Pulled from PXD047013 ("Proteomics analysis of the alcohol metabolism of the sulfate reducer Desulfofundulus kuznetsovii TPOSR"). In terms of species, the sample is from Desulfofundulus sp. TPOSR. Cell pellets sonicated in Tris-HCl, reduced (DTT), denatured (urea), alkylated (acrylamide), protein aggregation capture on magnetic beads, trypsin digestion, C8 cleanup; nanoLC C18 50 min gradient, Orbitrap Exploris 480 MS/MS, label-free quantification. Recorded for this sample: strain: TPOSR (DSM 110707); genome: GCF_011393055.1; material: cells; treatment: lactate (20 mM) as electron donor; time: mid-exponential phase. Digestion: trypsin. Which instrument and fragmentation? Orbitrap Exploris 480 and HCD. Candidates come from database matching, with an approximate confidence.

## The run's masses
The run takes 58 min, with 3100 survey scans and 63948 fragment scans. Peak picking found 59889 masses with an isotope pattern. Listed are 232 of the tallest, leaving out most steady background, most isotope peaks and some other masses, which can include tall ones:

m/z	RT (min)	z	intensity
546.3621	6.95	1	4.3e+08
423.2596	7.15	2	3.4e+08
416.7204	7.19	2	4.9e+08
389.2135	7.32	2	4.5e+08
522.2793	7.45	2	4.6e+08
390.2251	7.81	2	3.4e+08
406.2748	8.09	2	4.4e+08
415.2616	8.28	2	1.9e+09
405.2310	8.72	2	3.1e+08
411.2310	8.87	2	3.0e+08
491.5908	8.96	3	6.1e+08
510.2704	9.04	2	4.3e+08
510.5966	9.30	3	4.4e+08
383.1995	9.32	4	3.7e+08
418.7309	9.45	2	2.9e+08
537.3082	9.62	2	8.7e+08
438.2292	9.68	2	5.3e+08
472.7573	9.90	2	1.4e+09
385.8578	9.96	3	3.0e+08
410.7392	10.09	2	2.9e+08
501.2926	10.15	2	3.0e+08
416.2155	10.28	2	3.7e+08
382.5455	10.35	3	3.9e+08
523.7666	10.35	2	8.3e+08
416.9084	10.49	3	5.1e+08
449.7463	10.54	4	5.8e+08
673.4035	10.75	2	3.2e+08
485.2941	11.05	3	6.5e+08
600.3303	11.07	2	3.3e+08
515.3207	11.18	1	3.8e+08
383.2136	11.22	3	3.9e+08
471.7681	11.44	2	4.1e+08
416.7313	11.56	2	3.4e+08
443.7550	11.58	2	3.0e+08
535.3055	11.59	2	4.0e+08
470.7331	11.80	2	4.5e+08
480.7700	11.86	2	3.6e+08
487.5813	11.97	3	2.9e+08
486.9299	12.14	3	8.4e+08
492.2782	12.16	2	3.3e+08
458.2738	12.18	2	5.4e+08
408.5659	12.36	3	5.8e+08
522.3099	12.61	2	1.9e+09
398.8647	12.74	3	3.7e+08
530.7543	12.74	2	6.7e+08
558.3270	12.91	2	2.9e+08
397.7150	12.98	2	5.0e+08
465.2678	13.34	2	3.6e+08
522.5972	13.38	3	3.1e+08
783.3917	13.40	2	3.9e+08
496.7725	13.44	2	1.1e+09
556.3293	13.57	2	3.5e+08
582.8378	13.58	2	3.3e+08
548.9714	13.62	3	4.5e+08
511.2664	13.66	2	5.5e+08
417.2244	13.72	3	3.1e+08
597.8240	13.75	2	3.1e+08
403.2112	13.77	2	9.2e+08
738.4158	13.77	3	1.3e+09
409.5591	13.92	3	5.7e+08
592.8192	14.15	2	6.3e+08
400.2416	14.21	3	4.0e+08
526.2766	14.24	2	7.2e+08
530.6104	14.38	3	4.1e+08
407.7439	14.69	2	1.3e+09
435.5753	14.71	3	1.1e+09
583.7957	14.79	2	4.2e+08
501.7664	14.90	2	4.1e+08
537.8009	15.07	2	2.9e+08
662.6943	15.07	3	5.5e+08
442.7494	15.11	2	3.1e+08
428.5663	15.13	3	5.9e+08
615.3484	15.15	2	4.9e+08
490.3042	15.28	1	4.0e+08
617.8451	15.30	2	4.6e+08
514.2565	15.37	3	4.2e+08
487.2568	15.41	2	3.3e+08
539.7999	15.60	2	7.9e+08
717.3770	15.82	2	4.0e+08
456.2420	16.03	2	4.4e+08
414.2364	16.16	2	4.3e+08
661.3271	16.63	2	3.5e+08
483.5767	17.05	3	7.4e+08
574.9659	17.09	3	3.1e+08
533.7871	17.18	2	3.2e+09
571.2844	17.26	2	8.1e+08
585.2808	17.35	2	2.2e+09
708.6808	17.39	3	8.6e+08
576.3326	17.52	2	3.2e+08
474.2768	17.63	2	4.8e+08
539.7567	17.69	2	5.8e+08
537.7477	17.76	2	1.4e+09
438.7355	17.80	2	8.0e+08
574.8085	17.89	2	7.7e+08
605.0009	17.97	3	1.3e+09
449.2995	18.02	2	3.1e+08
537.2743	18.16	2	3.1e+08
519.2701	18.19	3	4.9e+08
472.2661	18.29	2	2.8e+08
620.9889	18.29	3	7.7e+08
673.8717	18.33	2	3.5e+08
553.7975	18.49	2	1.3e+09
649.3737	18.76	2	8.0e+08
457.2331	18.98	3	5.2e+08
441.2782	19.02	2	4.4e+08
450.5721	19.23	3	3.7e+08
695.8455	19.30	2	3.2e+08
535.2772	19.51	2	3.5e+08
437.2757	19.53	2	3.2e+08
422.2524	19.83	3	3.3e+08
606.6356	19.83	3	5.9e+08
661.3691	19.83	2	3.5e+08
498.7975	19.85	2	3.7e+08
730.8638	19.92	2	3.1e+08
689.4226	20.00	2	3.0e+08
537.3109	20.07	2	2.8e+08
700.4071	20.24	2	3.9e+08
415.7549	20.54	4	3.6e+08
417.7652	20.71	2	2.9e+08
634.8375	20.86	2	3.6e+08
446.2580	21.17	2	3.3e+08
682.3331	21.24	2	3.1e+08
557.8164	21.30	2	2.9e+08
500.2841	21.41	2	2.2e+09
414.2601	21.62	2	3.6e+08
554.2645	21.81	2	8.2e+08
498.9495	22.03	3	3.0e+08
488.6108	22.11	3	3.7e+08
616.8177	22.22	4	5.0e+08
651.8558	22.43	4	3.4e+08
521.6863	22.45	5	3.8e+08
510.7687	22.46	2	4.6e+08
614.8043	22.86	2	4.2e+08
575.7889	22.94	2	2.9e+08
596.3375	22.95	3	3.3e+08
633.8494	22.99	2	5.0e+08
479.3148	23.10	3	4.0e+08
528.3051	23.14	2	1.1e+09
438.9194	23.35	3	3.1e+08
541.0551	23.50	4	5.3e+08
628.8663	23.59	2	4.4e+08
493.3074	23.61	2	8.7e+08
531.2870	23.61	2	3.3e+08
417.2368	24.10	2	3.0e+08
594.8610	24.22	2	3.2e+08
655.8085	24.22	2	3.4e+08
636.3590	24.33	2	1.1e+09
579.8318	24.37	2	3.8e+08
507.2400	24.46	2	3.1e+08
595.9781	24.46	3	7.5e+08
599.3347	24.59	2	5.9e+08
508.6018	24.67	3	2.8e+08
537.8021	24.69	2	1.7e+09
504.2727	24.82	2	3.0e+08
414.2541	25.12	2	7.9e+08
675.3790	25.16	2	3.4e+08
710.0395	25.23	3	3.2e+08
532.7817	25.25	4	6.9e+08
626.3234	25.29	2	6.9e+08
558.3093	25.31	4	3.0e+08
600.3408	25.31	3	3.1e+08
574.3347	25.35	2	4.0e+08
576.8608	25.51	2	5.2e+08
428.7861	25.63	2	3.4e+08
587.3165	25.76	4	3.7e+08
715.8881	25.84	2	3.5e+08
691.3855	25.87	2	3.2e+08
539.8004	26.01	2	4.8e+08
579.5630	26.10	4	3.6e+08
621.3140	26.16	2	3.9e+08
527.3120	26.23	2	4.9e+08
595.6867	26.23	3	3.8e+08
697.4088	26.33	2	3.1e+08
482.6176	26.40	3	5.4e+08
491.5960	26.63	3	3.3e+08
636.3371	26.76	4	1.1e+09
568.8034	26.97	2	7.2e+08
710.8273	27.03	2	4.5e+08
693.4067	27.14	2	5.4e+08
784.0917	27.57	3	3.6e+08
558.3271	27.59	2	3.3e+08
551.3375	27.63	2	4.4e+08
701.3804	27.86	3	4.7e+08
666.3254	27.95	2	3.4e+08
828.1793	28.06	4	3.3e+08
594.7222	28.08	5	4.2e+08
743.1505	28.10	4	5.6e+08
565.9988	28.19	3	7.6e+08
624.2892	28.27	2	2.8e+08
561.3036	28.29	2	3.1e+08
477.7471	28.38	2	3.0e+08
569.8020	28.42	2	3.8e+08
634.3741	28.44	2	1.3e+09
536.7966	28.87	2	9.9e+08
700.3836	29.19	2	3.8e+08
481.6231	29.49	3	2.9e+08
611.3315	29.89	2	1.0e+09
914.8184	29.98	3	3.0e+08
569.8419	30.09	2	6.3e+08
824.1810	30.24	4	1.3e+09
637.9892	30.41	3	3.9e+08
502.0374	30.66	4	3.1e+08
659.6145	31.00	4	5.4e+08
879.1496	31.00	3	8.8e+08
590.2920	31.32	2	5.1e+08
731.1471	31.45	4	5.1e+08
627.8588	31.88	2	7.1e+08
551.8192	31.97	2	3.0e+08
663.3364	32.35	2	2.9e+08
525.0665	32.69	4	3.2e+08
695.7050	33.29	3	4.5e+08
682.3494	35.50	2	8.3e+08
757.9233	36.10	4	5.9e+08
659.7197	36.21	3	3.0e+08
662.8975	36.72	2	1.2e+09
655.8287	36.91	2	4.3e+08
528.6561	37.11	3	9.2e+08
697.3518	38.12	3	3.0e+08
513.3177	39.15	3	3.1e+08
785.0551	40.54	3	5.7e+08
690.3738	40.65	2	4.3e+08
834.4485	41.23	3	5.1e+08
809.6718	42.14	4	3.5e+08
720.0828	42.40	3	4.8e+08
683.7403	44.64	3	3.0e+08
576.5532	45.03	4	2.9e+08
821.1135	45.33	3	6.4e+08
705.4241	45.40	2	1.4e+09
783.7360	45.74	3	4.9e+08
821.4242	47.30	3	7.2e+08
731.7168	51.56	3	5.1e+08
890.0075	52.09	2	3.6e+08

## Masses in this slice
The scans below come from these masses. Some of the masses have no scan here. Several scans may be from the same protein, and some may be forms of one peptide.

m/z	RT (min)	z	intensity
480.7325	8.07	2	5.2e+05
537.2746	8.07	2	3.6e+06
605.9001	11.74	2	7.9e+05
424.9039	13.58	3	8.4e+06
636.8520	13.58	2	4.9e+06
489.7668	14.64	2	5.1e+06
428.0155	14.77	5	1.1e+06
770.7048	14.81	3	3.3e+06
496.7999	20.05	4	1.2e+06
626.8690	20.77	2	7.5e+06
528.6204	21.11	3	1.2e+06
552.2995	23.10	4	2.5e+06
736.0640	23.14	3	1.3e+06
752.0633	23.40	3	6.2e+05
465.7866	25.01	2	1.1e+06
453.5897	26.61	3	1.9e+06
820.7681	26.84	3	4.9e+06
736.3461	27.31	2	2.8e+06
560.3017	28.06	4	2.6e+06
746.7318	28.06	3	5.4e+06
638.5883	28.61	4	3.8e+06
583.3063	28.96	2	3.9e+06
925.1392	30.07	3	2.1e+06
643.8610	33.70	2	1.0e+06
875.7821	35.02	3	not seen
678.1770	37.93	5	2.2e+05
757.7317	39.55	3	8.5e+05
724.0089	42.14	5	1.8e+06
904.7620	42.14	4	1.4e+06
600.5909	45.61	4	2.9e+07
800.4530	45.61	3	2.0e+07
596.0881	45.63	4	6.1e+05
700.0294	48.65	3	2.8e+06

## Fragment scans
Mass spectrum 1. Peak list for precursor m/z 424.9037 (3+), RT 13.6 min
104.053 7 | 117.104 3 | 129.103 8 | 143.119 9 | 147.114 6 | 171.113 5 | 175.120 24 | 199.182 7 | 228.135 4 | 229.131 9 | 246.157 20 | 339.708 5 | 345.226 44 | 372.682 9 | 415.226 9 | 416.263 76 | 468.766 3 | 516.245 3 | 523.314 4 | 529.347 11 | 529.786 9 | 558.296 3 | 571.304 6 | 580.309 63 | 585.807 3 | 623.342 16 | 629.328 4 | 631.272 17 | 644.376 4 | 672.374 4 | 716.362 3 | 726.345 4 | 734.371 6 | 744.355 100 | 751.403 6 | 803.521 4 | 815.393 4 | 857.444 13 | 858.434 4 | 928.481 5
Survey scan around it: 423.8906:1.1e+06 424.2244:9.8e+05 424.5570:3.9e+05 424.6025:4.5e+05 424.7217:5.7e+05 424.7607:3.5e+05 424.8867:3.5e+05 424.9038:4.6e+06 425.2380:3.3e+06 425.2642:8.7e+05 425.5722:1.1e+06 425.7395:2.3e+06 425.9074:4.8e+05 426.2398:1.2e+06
Ion assignments: 744.355 = b6, 416.263 = y4, 580.309 = y10 2+, 345.226 = y3, 175.120 = y1, 246.157 = y2, 857.444 = b7, 529.347 = y5, 529.786 = y9 2+, 143.119 = AV-CO internal, 372.682 = b6 2+, 229.131 = y2-NH3, 571.304 = y10-H2O 2+, 928.481 = b8, 171.113 = AV internal, 629.328 = b5, 644.376 = y6, 726.345 = b6-H2O, 516.245 = TREE internal, 716.362 = a6
Rank 1: ITREEDIAVAR
Est. probability: 99%
Alternatives: n/a

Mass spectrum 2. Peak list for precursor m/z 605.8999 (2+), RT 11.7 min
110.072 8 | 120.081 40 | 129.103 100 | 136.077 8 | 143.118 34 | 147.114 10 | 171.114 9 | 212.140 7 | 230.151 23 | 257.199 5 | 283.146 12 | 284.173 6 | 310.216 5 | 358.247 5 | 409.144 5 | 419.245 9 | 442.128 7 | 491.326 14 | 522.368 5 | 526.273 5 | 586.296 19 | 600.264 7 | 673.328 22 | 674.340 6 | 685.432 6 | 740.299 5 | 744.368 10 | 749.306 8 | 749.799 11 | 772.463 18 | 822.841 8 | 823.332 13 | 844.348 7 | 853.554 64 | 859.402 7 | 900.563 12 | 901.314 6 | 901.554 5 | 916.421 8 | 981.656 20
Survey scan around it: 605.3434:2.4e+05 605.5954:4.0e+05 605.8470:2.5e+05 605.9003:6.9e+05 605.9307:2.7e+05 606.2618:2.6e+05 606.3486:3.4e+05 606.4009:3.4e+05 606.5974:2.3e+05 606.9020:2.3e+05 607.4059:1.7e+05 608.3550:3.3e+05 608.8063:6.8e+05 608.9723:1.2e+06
Ion assignments: 129.103 = y1-H2O, 853.554 = y8, 230.151 = b2, 981.656 = y9, 491.326 = y9 2+, 147.114 = y1, 212.140 = b2-H2O, 358.247 = b3, 522.368 = PVLLV internal, 310.216 = PVL internal
Rank 1: TKKPVLLVANK
Est. probability: 90%
Alternatives: n/a
Further peaks fit a co-eluting peptide: YFKSPEIAKK [z=2] - 526.273 = b4, 685.432 = y6, 772.463 = y7, 900.563 = y8

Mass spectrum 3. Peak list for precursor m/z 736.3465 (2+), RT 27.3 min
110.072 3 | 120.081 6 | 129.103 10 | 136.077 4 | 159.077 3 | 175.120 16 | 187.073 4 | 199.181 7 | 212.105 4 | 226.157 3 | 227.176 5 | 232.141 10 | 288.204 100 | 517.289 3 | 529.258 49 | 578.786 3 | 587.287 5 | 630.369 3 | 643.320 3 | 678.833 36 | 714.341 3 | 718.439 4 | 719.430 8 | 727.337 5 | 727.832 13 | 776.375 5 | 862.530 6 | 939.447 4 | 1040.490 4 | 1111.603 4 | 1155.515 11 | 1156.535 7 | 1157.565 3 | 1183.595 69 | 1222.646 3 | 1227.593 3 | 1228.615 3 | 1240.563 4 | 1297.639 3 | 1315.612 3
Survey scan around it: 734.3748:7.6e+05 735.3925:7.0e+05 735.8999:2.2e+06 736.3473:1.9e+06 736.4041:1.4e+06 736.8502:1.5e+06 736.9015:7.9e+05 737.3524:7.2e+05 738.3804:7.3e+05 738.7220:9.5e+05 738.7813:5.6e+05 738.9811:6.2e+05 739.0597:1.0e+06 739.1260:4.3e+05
Ion assignments: 529.258 = y8 2+, 678.833 = y11 2+, 175.120 = y1, 727.832 = precursor-NH3 2+, 1155.515 = y9-NH3, 232.141 = y2, 120.081 = imm. F, 727.337 = precursor-H2O 2+, 776.375 = y6-NH3, 136.077 = imm. Y, 187.073 = b2, 1040.490 = y8-NH3, 939.447 = y7-NH3, 1240.563 = b10, 159.077 = a2, 517.289 = y4, 643.320 = y10 2+
Rank 1: DAIDTYFEREGR
Est. probability: 99%
Alternatives: n/a

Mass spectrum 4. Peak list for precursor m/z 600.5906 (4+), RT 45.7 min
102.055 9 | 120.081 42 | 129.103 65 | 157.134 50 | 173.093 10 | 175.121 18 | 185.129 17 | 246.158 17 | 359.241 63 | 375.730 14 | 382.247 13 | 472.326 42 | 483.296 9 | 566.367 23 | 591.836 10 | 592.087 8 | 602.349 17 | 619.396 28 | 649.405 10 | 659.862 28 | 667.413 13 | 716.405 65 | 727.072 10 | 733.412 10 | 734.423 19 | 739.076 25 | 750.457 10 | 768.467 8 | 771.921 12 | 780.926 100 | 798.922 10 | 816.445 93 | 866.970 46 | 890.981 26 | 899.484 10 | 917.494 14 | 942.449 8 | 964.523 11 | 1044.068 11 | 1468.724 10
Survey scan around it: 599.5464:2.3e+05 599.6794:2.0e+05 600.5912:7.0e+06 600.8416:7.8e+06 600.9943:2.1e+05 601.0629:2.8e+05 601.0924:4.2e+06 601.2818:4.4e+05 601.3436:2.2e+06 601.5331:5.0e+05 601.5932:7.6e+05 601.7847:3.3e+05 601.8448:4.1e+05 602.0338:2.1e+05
Ion assignments: 780.926 = y13 2+, 816.445 = y14 2+, 716.405 = y12 2+, 359.241 = y3, 157.134 = a2, 866.970 = y15 2+, 120.081 = imm. F, 472.326 = y4, 659.862 = y11 2+, 619.396 = y5, 890.981 = b17 2+, 739.076 = y20 3+, 566.367 = b6, 734.423 = y6, 175.121 = y1, 185.129 = b2, 246.158 = y2, 602.349 = y10 2+, 917.494 = y16 2+, 375.730 = b8-H2O 2+, 382.247 = KPGV internal, 667.413 = b7, 771.921 = y13-H2O 2+, 964.523 = b18 2+, 1044.068 = y19 2+, 649.405 = b7-H2O, 173.093 = TA internal, 750.457 = b8-H2O, 102.055 = imm. E, 768.467 = b8
Rank 1: AIKPGVTTAELDRLAEDFILAR
Est. probability: 99%
Alternatives: n/a

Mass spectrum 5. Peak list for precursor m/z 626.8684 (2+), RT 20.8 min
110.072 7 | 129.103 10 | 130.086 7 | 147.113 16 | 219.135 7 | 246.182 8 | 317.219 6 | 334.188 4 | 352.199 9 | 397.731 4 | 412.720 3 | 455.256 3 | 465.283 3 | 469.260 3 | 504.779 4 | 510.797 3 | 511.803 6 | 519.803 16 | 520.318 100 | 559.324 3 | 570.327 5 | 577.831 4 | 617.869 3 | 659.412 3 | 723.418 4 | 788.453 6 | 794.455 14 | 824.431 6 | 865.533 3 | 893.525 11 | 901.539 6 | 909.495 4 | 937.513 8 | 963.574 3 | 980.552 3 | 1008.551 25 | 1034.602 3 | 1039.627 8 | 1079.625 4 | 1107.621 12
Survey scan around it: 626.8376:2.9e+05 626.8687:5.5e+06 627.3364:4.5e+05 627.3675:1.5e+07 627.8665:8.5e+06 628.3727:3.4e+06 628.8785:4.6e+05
Ion assignments: 519.803 = y10 2+, 352.199 = b3, 110.072 = imm. H, 219.135 = y2, 901.539 = y9, 788.453 = y8, 570.327 = y11 2+, 334.188 = b3-H2O, 510.797 = y10-H2O 2+, 659.412 = y7, 617.869 = precursor-H2O 2+, 559.324 = b11-H2O 2+, 465.283 = b4, 1034.602 = b10, 963.574 = b9
Rank 1: LTHLEGKLAATV
Est. probability: 99%
Alternatives: n/a
Further peaks fit a co-eluting peptide: VDPERNLLAVK [z=2] - 147.113 = y1, 246.182 = y2, 317.219 = y3, 824.431 = b7, 937.513 = b8, 1008.551 = b9, 1039.627 = y9, 1107.621 = b10

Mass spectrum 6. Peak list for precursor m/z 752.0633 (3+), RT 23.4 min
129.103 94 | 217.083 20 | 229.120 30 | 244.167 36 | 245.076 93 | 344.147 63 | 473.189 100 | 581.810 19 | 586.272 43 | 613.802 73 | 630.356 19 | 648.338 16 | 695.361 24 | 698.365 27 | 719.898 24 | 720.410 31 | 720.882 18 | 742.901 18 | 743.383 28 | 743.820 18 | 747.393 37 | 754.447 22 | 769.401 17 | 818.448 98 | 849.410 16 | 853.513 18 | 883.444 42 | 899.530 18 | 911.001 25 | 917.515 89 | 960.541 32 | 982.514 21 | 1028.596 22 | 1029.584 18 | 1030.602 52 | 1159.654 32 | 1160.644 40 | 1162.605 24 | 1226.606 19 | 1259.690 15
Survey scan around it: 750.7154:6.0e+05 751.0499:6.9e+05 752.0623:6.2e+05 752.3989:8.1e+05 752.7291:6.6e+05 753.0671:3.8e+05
Ion assignments: 613.802 = y11 2+, 883.444 = y8, 698.365 = y6, 1162.605 = y11-CH4SO, 1028.596 = b10, 982.514 = y9, 1226.606 = y11, 581.810 = y11-CH4SO 2+, 769.401 = y7
Rank 1: LKAGMTLAIEPM(+15.99)VNAGTHEVR
Est. probability: 90%
Alternatives: n/a

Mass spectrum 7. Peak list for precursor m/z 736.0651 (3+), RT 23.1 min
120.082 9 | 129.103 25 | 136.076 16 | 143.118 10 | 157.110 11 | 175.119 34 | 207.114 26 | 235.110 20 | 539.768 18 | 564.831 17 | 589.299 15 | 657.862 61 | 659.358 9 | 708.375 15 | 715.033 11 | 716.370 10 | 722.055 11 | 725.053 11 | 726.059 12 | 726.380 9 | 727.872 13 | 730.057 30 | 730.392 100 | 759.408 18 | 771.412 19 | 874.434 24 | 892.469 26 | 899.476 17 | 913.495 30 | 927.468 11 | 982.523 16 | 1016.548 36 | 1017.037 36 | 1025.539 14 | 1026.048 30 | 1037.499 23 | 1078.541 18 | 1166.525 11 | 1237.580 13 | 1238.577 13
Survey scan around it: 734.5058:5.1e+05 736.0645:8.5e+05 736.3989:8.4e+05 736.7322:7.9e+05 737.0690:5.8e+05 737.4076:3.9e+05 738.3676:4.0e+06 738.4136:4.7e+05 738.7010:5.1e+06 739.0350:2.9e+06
Ion assignments: 730.392 = precursor-NH3 3+, 657.862 = y11 2+, 1016.548 = b18 2+, 1017.037 = y18-NH3 2+, 175.119 = y1, 1026.048 = y18 2+ 13C, 730.057 = precursor-H2O 3+, 913.495 = y16 2+, 892.469 = b8, 771.412 = y6-NH3, 1078.541 = b10, 539.768 = b10 2+, 564.831 = y9 2+, 899.476 = y7-NH3, 589.299 = b11 2+, 1025.539 = y18 2+, 157.110 = y1-H2O
Rank 1: RSHPLSVDGEVLQSIRQER
Est. probability: 90%
Alternatives: n/a

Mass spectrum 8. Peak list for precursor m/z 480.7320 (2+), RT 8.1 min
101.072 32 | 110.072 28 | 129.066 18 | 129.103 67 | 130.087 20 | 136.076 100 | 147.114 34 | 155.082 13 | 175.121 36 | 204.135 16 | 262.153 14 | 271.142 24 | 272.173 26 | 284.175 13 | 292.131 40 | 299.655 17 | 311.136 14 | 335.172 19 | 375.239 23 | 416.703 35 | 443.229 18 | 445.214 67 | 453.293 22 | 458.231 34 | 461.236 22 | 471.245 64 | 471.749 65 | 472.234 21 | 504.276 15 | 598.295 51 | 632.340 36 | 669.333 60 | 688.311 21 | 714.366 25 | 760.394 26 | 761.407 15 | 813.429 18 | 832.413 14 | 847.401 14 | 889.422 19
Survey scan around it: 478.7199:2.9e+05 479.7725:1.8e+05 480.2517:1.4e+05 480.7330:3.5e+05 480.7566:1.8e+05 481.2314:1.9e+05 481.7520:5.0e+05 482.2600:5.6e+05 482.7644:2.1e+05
Ion assignments: 136.076 = imm. Y, 445.214 = y8 2+, 129.103 = y1-H2O, 669.333 = y6, 598.295 = y5, 292.131 = b3, 416.703 = y7 2+, 147.114 = y1, 101.072 = a2, 110.072 = imm. H, 461.236 = y4, 130.087 = y1-NH3, 889.422 = y8, 335.172 = y6 2+, 443.229 = y4-H2O, 129.066 = b2, 299.655 = y5 2+, 204.135 = y2
Rank 1: AGYAHEQGK
Est. probability: 99%
Alternatives: n/a

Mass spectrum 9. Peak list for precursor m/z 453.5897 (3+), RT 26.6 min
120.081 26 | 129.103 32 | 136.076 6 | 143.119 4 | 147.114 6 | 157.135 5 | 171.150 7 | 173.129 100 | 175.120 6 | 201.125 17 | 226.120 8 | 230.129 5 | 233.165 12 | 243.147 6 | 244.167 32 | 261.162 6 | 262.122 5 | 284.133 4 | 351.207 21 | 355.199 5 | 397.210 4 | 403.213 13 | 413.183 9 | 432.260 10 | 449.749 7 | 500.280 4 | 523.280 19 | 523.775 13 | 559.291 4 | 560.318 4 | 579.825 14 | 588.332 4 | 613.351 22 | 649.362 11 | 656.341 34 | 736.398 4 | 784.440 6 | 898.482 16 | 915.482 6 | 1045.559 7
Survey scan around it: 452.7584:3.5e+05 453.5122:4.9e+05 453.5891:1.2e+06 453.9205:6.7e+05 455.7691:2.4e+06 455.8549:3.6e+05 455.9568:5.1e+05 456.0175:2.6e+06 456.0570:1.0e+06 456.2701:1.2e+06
Ion assignments: 173.129 = a2, 120.081 = imm. F, 613.351 = y7, 523.280 = y11 2+, 201.125 = b2, 898.482 = y10, 579.825 = y12 2+, 449.749 = y10 2+, 1045.559 = y11, 261.162 = IF internal, 175.120 = y1
Rank 1: TVIFDIGGGIPGGR
Est. probability: 45%
Alternatives: n/a

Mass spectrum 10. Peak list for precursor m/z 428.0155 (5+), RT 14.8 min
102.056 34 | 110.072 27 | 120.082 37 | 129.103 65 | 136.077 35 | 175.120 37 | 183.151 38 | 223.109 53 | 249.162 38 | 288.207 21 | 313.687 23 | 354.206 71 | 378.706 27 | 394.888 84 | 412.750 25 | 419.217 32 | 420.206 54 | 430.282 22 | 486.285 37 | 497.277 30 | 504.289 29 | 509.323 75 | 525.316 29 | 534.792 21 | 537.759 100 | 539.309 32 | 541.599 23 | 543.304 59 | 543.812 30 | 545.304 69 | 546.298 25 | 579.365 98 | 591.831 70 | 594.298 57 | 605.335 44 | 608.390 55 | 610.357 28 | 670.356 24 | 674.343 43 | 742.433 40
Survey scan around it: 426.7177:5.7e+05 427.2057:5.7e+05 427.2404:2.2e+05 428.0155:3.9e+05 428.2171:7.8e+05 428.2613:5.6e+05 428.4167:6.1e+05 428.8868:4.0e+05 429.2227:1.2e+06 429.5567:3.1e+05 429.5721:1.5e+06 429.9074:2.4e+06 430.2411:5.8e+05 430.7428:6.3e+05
Ion assignments: 394.888 = y11 3+, 591.831 = y11 2+, 543.304 = y10 2+, 486.285 = y9 2+, 120.082 = imm. F, 175.120 = y1, 102.056 = imm. E, 110.072 = imm. H, 412.750 = y8 2+, 534.792 = y10-NH3 2+
Rank 1: SM(+15.99)HEEPQVPNFGKPGRGPR
Est. probability: 90%
Alternatives: n/a

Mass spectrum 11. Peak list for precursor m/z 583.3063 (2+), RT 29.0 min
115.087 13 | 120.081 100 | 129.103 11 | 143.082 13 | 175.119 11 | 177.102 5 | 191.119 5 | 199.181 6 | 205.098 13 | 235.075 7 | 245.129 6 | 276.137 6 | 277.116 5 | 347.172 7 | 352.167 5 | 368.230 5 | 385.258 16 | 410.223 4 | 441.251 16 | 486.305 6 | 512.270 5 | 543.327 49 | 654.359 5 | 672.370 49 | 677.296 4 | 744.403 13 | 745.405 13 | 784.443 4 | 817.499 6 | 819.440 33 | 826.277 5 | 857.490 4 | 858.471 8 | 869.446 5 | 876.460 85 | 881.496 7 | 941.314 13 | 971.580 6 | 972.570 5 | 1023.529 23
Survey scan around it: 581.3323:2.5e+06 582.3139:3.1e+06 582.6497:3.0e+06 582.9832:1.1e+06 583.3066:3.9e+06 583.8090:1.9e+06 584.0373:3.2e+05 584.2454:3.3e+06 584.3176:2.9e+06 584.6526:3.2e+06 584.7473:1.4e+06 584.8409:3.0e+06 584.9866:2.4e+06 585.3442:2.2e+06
Ion assignments: 120.081 = imm. F, 876.460 = y8, 543.327 = y5, 672.370 = y6, 819.440 = y7, 1023.529 = y9, 385.258 = y3, 115.087 = a2, 143.082 = b2, 205.098 = FG internal, 175.119 = y1, 347.172 = b4, 486.305 = y4, 276.137 = AFG internal, 352.167 = FGF internal, 177.102 = FG-CO internal, 654.359 = y6-H2O, 368.230 = y3-NH3, 512.270 = y9 2+, 410.223 = y7 2+
Rank 1: AAFGFEGTPIR
Est. probability: 99%
Alternatives: n/a

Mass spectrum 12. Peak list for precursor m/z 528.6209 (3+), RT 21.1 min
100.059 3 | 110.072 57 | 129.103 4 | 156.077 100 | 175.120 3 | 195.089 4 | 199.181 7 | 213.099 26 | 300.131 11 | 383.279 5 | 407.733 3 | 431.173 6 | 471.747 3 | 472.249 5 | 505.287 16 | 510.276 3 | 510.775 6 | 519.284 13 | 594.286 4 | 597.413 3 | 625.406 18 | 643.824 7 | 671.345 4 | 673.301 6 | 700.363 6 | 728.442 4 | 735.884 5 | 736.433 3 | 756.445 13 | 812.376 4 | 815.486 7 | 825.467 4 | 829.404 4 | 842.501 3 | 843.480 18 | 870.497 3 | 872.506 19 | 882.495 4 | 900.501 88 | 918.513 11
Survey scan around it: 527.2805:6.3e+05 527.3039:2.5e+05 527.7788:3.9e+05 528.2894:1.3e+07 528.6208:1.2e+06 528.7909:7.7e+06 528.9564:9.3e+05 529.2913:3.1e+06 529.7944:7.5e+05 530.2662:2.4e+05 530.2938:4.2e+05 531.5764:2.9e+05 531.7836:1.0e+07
Ion assignments: 643.824 = y11 2+, 700.363 = y12 2+, 472.249 = y8 2+, 735.884 = y13 2+, 594.286 = y10 2+, 175.120 = y1, 407.733 = y7 2+
Rank 1: IAIVEDEPGITRDR
Est. probability: 90%
Alternatives: n/a

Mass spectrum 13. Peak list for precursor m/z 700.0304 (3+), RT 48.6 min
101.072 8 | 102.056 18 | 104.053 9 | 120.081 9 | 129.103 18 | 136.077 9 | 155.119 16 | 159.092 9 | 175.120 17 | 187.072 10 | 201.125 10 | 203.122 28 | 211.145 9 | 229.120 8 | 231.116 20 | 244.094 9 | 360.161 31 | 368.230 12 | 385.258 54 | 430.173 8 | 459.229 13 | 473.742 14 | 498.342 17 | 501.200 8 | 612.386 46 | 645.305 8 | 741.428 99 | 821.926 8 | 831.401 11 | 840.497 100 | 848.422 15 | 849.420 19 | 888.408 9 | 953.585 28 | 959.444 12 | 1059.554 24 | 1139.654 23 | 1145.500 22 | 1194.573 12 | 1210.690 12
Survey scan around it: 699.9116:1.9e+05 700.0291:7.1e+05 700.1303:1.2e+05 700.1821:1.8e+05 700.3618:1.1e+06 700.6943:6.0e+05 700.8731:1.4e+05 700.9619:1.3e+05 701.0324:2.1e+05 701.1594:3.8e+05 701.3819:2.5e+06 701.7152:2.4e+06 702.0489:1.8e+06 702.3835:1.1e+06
Ion assignments: 840.497 = y7, 741.428 = y6, 385.258 = y3, 612.386 = y5, 360.161 = b3, 203.122 = a2, 953.585 = y8, 1139.654 = y10, 1145.500 = b10, 231.116 = b2, 102.056 = imm. E, 498.342 = y4, 175.120 = y1, 459.229 = b4, 368.230 = y3-NH3, 1210.690 = y11, 959.444 = b8, 187.072 = GE internal, 201.125 = EV-CO internal, 211.145 = LP internal, 104.053 = imm. M, 244.094 = DQ internal, 159.092 = imm. W, 101.072 = imm. Q, 645.305 = b5, 430.173 = WDQ internal, 229.120 = EV internal
Rank 1: VMEVWDQAGEIVENLPIR
Est. probability: 99%
Alternatives: n/a

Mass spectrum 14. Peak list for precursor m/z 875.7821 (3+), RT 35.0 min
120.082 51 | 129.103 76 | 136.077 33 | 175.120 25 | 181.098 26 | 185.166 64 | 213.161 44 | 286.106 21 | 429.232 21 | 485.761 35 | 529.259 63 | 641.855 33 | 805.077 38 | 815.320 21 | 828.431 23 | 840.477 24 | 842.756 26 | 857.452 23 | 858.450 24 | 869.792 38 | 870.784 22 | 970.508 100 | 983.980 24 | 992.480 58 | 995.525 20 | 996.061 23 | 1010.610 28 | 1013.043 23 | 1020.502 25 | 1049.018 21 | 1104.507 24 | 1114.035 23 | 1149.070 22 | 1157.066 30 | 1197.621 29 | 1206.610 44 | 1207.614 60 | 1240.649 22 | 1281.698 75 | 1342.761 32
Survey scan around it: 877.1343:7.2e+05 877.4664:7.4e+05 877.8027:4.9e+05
Ion assignments: 185.166 = a2, 529.259 = y8 2+, 992.480 = y17 2+, 120.082 = imm. F, 1206.610 = y21 2+, 213.161 = b2, 869.792 = precursor-NH3 3+, 136.077 = imm. Y, 1157.066 = y20 2+, 181.098 = y3 2+, 175.120 = y1, 983.980 = y17-NH3 2+, 1049.018 = y18 2+
Rank 1: VIVSEIPGTTRDAIDTYFEREGR via the M+1 peak
Est. probability: 90%
Alternatives: n/a

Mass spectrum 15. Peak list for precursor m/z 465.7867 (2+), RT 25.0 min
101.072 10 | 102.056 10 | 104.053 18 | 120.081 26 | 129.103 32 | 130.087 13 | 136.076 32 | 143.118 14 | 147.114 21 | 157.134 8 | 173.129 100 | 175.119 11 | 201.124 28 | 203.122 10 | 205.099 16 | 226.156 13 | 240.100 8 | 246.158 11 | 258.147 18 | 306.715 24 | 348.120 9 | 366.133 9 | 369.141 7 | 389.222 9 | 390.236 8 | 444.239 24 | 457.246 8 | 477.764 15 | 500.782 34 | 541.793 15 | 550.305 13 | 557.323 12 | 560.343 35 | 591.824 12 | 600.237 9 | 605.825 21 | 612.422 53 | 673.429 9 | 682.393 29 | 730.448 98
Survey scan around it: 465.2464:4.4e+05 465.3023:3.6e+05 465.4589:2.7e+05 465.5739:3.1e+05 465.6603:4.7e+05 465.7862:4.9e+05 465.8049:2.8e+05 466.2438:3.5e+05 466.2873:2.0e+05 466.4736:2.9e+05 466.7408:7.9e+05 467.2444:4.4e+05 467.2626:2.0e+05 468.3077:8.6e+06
Ion assignments: 173.129 = a2, 730.448 = y8, 560.343 = y6, 129.103 = y1-H2O, 201.124 = b2, 147.114 = y1, 258.147 = b3, 130.087 = y1-NH3, 673.429 = y7, 390.236 = y4
Rank 1: SLGIGLSGVK
Est. probability: 99%
Alternatives: n/a

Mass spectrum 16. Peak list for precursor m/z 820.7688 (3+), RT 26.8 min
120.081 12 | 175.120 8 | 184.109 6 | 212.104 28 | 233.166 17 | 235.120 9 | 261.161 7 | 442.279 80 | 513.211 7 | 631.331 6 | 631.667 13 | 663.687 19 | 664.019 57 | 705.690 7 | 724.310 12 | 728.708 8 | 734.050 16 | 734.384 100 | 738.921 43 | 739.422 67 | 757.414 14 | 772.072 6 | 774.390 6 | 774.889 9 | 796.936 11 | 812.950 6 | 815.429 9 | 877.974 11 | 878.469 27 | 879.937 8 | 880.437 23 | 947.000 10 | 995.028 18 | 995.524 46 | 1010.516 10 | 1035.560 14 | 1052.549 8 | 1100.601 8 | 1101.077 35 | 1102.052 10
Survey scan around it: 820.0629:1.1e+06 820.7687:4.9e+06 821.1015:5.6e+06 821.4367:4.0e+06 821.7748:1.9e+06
Ion assignments: 442.279 = y4, 739.422 = y14 2+ 13C, 738.921 = y14 2+, 995.028 = y18 2+, 233.166 = a2, 734.050 = y20 3+, 724.310 = PNPHYD internal, 120.081 = imm. F, 877.974 = y16 2+, 175.120 = y1, 513.211 = PHYD internal, 261.161 = b2
Rank 1: FLPNPHYDPALRPLTGNDPAVR
Est. probability: 90%
Alternatives: n/a

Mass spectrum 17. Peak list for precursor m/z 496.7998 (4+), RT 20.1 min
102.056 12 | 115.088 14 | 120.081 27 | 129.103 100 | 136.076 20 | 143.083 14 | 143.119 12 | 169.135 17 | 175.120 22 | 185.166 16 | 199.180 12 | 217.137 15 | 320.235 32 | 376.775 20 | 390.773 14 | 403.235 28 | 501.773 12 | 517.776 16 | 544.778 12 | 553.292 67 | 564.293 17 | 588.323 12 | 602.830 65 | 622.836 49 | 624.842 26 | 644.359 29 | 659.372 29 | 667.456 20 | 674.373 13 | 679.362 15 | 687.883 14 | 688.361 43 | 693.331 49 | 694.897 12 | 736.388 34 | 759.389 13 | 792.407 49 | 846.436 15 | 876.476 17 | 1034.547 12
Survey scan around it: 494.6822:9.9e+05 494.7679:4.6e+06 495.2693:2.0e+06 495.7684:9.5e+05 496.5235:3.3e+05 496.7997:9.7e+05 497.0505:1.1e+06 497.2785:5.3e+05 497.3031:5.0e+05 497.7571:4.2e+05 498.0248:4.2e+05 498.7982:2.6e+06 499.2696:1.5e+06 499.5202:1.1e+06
Ion assignments: 553.292 = y9 2+, 602.830 = y10 2+, 693.331 = y5, 792.407 = y6, 659.372 = y11 2+, 120.081 = imm. F, 175.120 = y1, 667.456 = b6, 564.293 = y4, 517.776 = y8 2+, 390.773 = b7 2+, 102.056 = imm. E, 544.778 = y9-NH3 2+, 1034.547 = y8
Rank 1: TKKPVLLVANKVENFQR
Est. probability: 99%
Alternatives: n/a

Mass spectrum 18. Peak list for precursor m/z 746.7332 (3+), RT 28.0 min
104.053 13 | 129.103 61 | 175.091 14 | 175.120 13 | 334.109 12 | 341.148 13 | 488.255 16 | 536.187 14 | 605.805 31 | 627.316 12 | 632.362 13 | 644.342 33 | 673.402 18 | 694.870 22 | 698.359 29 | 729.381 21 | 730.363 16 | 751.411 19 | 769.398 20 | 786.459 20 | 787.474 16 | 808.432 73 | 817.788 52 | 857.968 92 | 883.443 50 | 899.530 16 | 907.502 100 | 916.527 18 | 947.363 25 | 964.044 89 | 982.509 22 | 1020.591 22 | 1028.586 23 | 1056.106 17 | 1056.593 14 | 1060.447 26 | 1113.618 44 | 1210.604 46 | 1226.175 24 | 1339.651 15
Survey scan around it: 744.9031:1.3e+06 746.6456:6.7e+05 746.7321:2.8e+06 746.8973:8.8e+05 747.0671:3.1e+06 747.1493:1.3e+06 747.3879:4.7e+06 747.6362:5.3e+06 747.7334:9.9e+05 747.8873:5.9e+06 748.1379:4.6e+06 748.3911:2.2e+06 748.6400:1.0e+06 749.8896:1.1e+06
Against scan 6, this peptide measures about 15.99 Da lighter. The peaks in common include scan 6's b10, y6, y7, y8 and y9. Shifted by that mass, divided by the ion's charge: that scan's y11 to 1210.604, y11 2+ to 605.805.
Ion assignments: 883.443 = y8, 1210.604 = y11, 605.805 = y11 2+, 698.359 = y6, 1028.586 = b10, 982.509 = y9, 769.398 = y7, 786.459 = b8, 1339.651 = y12, 175.120 = y1, 104.053 = imm. M
Rank 1: LKAGMTLAIEPMVNAGTHEVR
Est. probability: 90%
Alternatives: n/a
Further peaks fit a co-eluting peptide: MAGEM(+15.99)PQDAIIVVNLSGRGDKDVQTVAR [z=4] - 536.187 = b5, 673.402 = y6, 916.527 = y8, 947.363 = b9, 1060.447 = b10

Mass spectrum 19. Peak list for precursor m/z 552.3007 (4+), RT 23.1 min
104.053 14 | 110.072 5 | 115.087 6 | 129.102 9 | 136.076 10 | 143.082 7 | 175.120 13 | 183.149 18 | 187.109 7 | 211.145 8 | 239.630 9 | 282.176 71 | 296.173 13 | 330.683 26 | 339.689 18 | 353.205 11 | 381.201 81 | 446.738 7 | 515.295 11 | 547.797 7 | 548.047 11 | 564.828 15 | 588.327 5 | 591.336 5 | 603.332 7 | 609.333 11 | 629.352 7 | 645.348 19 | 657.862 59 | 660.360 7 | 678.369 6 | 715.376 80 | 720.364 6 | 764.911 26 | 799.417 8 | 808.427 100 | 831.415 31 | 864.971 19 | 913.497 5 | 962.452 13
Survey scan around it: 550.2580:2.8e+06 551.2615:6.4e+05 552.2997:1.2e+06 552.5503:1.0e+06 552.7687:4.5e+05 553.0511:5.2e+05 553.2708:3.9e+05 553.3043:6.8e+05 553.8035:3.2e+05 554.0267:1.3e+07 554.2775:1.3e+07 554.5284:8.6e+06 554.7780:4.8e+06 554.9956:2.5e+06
Same neutral mass as scan 7, in a different charge state and at about the same time. Recurring here: scan 7's y1, y9 2+, y11 2+ and y16 2+.
Ion assignments: 808.427 = y14 2+, 381.201 = b3, 715.376 = y12 2+, 657.862 = y11 2+, 764.911 = y13 2+, 330.683 = b6-H2O 2+, 864.971 = y15 2+, 339.689 = b6 2+, 183.149 = PL-CO internal, 564.828 = y9 2+, 296.173 = b5 2+, 175.120 = y1, 515.295 = y8 2+, 609.333 = y16 3+, 353.205 = a3, 548.047 = precursor-NH3 4+, 239.630 = b4 2+, 799.417 = y14-H2O 2+, 211.145 = PL internal, 629.352 = y10 2+, 660.360 = b6-H2O, 547.797 = precursor-H2O 4+, 187.109 = SV internal, 446.738 = b8 2+, 678.369 = b6, 591.336 = b5, 588.327 = y4, 110.072 = imm. H, 913.497 = y16 2+
Rank 1: RSHPLSVDGEVLQSIRQER
Est. probability: 99%
Alternatives: n/a

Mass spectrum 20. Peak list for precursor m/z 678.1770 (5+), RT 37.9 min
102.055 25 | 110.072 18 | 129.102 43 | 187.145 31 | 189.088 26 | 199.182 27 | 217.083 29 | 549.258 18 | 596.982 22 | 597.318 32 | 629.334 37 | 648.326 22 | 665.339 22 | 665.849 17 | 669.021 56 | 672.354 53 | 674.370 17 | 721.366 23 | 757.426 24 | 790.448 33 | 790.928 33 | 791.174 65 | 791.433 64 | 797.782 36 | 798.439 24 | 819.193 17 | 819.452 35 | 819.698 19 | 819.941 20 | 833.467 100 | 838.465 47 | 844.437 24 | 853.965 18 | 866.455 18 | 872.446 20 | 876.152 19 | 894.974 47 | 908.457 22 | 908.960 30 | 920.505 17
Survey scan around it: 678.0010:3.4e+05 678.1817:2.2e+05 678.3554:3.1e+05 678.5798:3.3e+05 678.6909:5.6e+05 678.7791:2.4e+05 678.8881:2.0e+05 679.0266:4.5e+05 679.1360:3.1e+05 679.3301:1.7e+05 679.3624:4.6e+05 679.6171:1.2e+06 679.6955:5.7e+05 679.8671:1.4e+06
Ion assignments: none made
Rank 1: unknown

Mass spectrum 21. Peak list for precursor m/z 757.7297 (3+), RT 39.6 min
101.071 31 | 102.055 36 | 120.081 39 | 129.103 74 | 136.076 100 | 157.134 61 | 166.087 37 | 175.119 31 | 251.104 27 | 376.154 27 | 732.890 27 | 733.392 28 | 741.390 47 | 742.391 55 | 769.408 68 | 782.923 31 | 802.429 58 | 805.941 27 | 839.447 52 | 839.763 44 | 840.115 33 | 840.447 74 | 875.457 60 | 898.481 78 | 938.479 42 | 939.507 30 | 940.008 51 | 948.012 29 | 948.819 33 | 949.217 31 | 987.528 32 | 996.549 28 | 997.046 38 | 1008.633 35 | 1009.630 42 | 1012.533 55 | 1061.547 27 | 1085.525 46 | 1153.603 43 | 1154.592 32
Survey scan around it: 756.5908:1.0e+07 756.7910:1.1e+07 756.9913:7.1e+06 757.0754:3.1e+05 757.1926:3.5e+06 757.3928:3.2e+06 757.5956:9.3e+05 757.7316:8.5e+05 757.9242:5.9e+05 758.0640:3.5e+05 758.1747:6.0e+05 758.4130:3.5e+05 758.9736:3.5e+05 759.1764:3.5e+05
Ion assignments: 898.481 = y15 2+, 1012.533 = y17 2+, 940.008 = y16-NH3 2+ 13C, 102.055 = imm. E, 175.119 = y1, 101.071 = imm. Q, 939.507 = y16-NH3 2+, 948.012 = y16 2+, 376.154 = b3
Rank 1: VM(+15.99)EVWDQAGEIVENLPIRR via the M+1 peak
Est. probability: 60%
Alternatives: n/a

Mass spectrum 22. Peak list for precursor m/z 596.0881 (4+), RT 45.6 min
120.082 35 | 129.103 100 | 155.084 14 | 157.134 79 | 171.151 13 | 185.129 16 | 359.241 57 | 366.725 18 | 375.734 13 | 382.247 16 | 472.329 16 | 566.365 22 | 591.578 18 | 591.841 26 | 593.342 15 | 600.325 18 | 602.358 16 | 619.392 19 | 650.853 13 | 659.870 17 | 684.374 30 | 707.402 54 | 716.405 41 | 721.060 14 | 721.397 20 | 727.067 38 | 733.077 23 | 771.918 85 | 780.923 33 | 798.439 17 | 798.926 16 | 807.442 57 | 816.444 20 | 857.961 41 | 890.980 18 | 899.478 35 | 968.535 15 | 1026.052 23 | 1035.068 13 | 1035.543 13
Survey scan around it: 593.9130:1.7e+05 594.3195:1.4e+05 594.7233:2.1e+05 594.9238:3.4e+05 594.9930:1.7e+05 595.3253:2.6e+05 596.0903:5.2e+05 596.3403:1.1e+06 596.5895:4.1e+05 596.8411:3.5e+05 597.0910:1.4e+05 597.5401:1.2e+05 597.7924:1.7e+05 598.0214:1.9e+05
Ion assignments: none made
Rank 1: none found

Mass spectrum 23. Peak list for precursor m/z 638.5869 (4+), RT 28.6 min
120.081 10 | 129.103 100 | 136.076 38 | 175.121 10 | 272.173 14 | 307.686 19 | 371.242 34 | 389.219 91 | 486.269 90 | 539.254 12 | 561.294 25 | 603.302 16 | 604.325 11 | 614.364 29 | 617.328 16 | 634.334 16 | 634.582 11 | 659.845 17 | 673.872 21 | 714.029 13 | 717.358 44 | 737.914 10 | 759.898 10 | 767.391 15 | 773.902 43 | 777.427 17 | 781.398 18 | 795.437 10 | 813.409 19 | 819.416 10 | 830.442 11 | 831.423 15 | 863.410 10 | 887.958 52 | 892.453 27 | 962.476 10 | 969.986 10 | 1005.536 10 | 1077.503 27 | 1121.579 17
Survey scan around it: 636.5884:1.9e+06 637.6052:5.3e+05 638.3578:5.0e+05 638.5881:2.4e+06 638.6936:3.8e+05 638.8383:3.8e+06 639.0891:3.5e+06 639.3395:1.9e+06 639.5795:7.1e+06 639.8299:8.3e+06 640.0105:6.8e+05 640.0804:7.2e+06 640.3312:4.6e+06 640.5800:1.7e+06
Ion assignments: none made
Rank 1: not identified

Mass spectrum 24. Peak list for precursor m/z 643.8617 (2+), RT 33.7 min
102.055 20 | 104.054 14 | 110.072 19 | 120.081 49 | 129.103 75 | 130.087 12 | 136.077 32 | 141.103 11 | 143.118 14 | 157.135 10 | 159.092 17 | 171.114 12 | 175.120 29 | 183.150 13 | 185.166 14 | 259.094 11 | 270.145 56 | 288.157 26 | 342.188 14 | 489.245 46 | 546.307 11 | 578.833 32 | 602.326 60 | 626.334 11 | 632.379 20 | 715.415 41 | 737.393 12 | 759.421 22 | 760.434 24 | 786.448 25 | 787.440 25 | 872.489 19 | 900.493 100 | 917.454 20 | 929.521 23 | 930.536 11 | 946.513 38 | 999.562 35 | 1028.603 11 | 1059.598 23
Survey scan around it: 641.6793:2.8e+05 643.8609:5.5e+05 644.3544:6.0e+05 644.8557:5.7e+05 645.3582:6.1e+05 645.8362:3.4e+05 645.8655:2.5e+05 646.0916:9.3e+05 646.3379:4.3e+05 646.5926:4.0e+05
Ion assignments: 900.493 = y8, 602.326 = y5, 270.145 = b3-H2O, 489.245 = y4, 715.415 = y6, 999.562 = y9, 175.120 = y1, 288.157 = b3, 786.448 = y7, 102.055 = imm. E
Rank 1: SSLVNAILGEQR
Est. probability: 99%
Alternatives: n/a
Further peaks fit a co-eluting peptide: MPLWQSVGITR [z=2] - 342.188 = b3, 632.379 = y6, 760.434 = y7, 946.513 = y8, 1059.598 = y9

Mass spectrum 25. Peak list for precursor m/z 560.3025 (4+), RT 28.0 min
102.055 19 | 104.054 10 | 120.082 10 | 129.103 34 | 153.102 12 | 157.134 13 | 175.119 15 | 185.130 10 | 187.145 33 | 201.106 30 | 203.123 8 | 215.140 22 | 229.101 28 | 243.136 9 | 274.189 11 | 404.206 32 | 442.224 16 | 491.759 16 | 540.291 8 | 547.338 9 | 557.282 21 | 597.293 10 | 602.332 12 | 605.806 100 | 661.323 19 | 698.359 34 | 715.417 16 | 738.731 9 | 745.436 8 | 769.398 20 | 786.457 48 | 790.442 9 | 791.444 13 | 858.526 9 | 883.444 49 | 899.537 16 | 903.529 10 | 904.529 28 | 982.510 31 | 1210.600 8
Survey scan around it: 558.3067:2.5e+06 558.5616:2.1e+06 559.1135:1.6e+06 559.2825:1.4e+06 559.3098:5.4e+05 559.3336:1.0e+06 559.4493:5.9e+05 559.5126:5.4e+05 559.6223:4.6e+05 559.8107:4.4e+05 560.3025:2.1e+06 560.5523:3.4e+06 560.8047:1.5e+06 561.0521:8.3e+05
Same neutral mass as scan 18, at another charge and at about the same time. Shared peaks include scan 18's b8, y1, y6, y7, y8, y9, y11 and y11 2+.
Ion assignments: 605.806 = y11 2+, 883.444 = y8, 786.457 = b8, 698.359 = y6, 187.145 = TL-CO internal, 404.206 = y11 3+, 982.510 = y9, 201.106 = PM-CO internal, 229.101 = PM internal, 215.140 = TL internal, 557.282 = y10 2+, 769.398 = y7, 102.055 = imm. E, 661.323 = y12-H2O 2+, 491.759 = y9 2+, 715.417 = b7, 899.537 = b9, 442.224 = y8 2+, 175.119 = y1, 157.134 = LA-CO internal, 602.332 = b6, 274.189 = y2, 597.293 = y11-NH3 2+, 104.054 = imm. M, 185.130 = LA internal, 243.136 = IE internal, 540.291 = y4, 1210.600 = y11
Rank 1: LKAGMTLAIEPMVNAGTHEVR
Est. probability: 98%
Alternatives: n/a

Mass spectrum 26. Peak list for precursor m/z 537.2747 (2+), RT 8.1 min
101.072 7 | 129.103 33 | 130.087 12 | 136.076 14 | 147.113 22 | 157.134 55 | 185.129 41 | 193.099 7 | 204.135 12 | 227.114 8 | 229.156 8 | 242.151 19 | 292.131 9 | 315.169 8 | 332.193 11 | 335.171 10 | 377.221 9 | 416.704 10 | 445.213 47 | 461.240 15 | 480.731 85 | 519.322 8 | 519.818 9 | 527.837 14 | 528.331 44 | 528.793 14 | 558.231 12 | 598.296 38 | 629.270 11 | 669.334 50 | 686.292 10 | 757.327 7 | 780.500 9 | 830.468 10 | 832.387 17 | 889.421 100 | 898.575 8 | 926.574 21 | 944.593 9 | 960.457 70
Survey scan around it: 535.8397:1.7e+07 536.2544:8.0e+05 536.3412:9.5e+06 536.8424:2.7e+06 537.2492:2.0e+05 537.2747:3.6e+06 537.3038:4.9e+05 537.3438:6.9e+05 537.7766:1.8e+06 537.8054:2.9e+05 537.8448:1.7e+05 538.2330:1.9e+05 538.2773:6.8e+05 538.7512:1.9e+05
Compared with scan 8, the neutral mass is about 113.09 Da heavier. The two peak together, so the shorter may have broken off the longer in the ion source. Recurring here: scan 8's y2, y4, y5, y6, y6 2+, y7 2+, y8 and y8 2+. Shifted by that mass: scan 8's b2 to 242.151 (b3 here).
Ion assignments: 889.421 = y8, 480.731 = y9 2+, 960.457 = y9, 157.134 = a2, 669.334 = y6, 445.213 = y8 2+, 185.129 = b2, 598.296 = y5, 129.103 = y1-H2O, 147.113 = y1, 242.151 = b3, 461.240 = y4, 136.076 = imm. Y, 204.135 = y2, 130.087 = y1-NH3, 332.193 = y3, 335.171 = y6 2+, 416.704 = y7 2+, 292.131 = AGY internal, 315.169 = y3-NH3, 101.072 = imm. Q
Rank 1: IAGYAHEQGK
Est. probability: 99%
Alternatives: n/a

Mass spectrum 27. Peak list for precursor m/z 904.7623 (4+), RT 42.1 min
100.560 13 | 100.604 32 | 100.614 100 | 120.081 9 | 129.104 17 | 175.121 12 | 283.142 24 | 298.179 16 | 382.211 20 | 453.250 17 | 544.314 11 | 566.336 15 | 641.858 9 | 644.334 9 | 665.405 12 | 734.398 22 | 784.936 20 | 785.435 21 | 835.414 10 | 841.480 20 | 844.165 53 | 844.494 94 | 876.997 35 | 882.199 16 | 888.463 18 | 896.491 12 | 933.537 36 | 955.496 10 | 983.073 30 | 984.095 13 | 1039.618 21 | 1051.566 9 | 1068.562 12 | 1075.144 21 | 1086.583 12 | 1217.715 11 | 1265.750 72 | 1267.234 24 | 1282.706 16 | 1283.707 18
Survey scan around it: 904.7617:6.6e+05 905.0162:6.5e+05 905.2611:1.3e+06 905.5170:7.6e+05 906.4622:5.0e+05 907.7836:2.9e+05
Ion assignments: 844.494 = y25 3+ 13C, 1265.750 = y25 2+, 844.165 = y25 3+, 933.537 = y18 2+, 876.997 = y17 2+, 983.073 = y19 2+, 283.142 = PGQ internal, 734.398 = y14 2+, 1075.144 = y21 2+, 1039.618 = y20 2+, 785.435 = y15 2+ 13C, 841.480 = y16 2+, 382.211 = PGQV internal, 784.936 = y15 2+, 1283.707 = y12 13C, 453.250 = PGQVA internal, 129.104 = y1-H2O, 1282.706 = y12, 298.179 = b3-H2O, 566.336 = PGQVAL internal, 1068.562 = b10-H2O, 1086.583 = b10, 544.314 = y5, 955.496 = b9-H2O, 641.858 = y12 2+, 644.334 = b6
Rank 1: ITTVDNIDTIPGQVALVIALTGKPGHYGVKPTAQK
Est. probability: 90%
Alternatives: n/a

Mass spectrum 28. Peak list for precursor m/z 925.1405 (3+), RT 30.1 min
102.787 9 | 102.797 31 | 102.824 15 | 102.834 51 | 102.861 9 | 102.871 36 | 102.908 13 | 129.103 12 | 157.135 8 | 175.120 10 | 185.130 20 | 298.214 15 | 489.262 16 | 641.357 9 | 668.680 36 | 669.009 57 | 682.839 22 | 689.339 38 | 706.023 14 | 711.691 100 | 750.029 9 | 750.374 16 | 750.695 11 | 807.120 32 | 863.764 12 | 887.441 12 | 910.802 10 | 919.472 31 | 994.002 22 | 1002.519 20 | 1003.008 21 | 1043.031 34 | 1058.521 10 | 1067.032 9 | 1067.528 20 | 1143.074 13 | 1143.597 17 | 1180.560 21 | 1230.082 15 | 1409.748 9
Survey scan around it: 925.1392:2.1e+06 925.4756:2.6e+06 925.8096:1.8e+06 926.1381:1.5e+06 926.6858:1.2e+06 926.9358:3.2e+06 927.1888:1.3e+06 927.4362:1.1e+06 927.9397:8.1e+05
Relative to scan 12, this peptide measures about 1189.56 Da heavier. Recurring here: that scan's y1. Shifted by that mass, divided by the ion's charge: that scan's y7 2+ to 1002.519 (y17 2+ here), y8 2+ to 1067.032 (y18 2+ here).
Ion assignments: 689.339 = y6, 1043.031 = b18 2+, 919.472 = precursor-NH3 3+, 682.839 = y11 2+, 994.002 = y17-NH3 2+, 1180.560 = y20-NH3 2+, 1002.519 = y17 2+, 1067.528 = y18 2+ 13C, 185.130 = b2, 489.262 = y4, 298.214 = b3, 1230.082 = y21-NH3 2+, 1143.074 = b20 2+, 887.441 = y23 3+, 863.764 = y22 3+, 175.120 = y1, 1058.521 = y18-NH3 2+, 1067.032 = y18 2+, 1409.748 = b13, 641.357 = b6, 157.135 = a2
Rank 1: IAIVEDEPGITRDRLYQDAEWAGR
Est. probability: 90%
Alternatives: n/a

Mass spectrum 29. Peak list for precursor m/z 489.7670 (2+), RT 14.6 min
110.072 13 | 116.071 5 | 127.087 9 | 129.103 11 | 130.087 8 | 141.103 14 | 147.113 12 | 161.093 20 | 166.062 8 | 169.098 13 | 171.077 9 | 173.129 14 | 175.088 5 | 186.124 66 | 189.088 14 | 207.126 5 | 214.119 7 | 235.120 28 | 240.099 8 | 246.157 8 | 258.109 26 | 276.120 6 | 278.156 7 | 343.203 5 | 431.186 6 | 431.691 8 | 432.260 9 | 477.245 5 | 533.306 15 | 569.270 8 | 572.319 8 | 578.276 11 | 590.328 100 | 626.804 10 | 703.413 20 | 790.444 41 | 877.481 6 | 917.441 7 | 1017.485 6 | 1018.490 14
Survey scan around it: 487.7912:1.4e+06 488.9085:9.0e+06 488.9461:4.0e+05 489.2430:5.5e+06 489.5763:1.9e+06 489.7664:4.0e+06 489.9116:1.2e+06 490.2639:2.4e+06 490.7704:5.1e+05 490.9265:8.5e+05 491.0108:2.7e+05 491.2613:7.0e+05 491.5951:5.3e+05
Ion assignments: 590.328 = y6, 790.444 = y8, 258.109 = b3-H2O, 703.413 = y7, 161.093 = a2, 533.306 = y5, 189.088 = b2, 432.260 = y4, 171.077 = b2-H2O, 572.319 = y6-H2O, 877.481 = y9, 276.120 = b3, 343.203 = y7-H2O 2+
Rank 1: TSSIGTGSRL
Est. probability: 99%
Alternatives: n/a

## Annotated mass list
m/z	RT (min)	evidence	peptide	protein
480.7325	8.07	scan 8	AGYAHEQGK	der
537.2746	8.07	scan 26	IAGYAHEQGK	der
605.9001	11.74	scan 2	TKKPVLLVANK	der
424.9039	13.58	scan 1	ITREEDIAVAR	Serine/threonine-protein kinase RsbT (A0A1M6EWN8)
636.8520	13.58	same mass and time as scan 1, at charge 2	ITREEDIAVAR	Serine/threonine-protein kinase RsbT (A0A1M6EWN8)
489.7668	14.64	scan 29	TSSIGTGSRL	Copper transport outer membrane protein, MctB (A0A1M6I6Y3)
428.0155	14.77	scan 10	SM(+15.99)HEEPQVPNFGKPGRGPR	map
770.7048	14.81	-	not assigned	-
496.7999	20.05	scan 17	TKKPVLLVANKVENFQR	der
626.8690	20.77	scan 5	LTHLEGKLAATV	miaB
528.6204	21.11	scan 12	IAIVEDEPGITRDR	der
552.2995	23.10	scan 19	RSHPLSVDGEVLQSIRQER	UPF0042 nucleotide-binding protein (A0A1M6C3S6)
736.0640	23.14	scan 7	RSHPLSVDGEVLQSIRQER	UPF0042 nucleotide-binding protein (A0A1M6C3S6)
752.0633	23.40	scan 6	LKAGMTLAIEPM(+15.99)VNAGTHEVR	map
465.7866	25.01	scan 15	SLGIGLSGVK	Serine/threonine-protein kinase RsbT (A0A1M6EWN8)
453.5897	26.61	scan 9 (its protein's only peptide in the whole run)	TVIFDIGGGIPGGR (only a guess)	4Fe-4S dicluster domain-containing protein (A0A6N7IM80), if the peptide is right (rests on one peptide)
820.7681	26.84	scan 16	FLPNPHYDPALRPLTGNDPAVR	UPF0042 nucleotide-binding protein (A0A1M6C3S6)
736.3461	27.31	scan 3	DAIDTYFEREGR	der
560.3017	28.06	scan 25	LKAGMTLAIEPMVNAGTHEVR	map
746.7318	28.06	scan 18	LKAGMTLAIEPMVNAGTHEVR	map
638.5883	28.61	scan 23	not assigned	-
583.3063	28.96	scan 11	AAFGFEGTPIR	der
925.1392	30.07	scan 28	IAIVEDEPGITRDRLYQDAEWAGR	der
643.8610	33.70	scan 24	SSLVNAILGEQR	der
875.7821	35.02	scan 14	VIVSEIPGTTRDAIDTYFEREGR via the M+1 peak	der
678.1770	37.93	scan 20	not assigned	-
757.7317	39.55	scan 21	VM(+15.99)EVWDQAGEIVENLPIRR via the M+1 peak (uncertain)	miaB, if the peptide is right
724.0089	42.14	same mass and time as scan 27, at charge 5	ITTVDNIDTIPGQVALVIALTGKPGHYGVKPTAQK	Copper transport outer membrane protein, MctB (A0A1M6I6Y3)
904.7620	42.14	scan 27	ITTVDNIDTIPGQVALVIALTGKPGHYGVKPTAQK	Copper transport outer membrane protein, MctB (A0A1M6I6Y3)
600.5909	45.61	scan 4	AIKPGVTTAELDRLAEDFILAR	map
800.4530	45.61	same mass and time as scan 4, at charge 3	AIKPGVTTAELDRLAEDFILAR	map
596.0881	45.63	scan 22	not assigned	-
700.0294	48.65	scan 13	VMEVWDQAGEIVENLPIR	miaB

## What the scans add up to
- Scans 1 and 15: 2 peptides of Serine/threonine-protein kinase RsbT (SAMN02745219_01311, A0A1M6EWN8, Desulfofundulus thermosubterraneus). These scans cover residues 23-33 and 115-124 of its 151 residues.
- Scans 2, 3, 8, 11, 12, 14, 17, 24, 26 and 28: 10 peptides of GTPase Der (der, A0A1M6HI65, Desulfofundulus thermosubterraneus). These scans cover residues 28-51, 111-127, 190-224, 279-288 and 420-430 of its 437 residues.
- Scans 4, 6, 10, 18 and 25: 3 peptides of Methionine aminopeptidase (map, A0A1M6G9T3, Desulfofundulus thermosubterraneus). These scans cover residues 30-51 and 173-212 of its 248 residues.
- Scans 5 and 13: 2 peptides of tRNA-2-methylthio-N(6)-dimethylallyladenosine synthase (miaB, A0A1M6BN26, Desulfofundulus thermosubterraneus). These scans cover residues 130-147 and 435-446 of its 446 residues. Scan 21 may belong here too.
- Scans 7, 16 and 19: 2 peptides of UPF0042 nucleotide-binding protein (SAMN02745219_00585, A0A1M6C3S6, Desulfofundulus thermosubterraneus). These scans cover residues 104-122 and 187-208 of its 283 residues.
- Scans 27 and 29: 2 peptides of Copper transport outer membrane protein, MctB (SAMN02745219_02225, A0A1M6I6Y3, Desulfofundulus thermosubterraneus). These scans cover residues 249-283 and 300-309 of its 309 residues.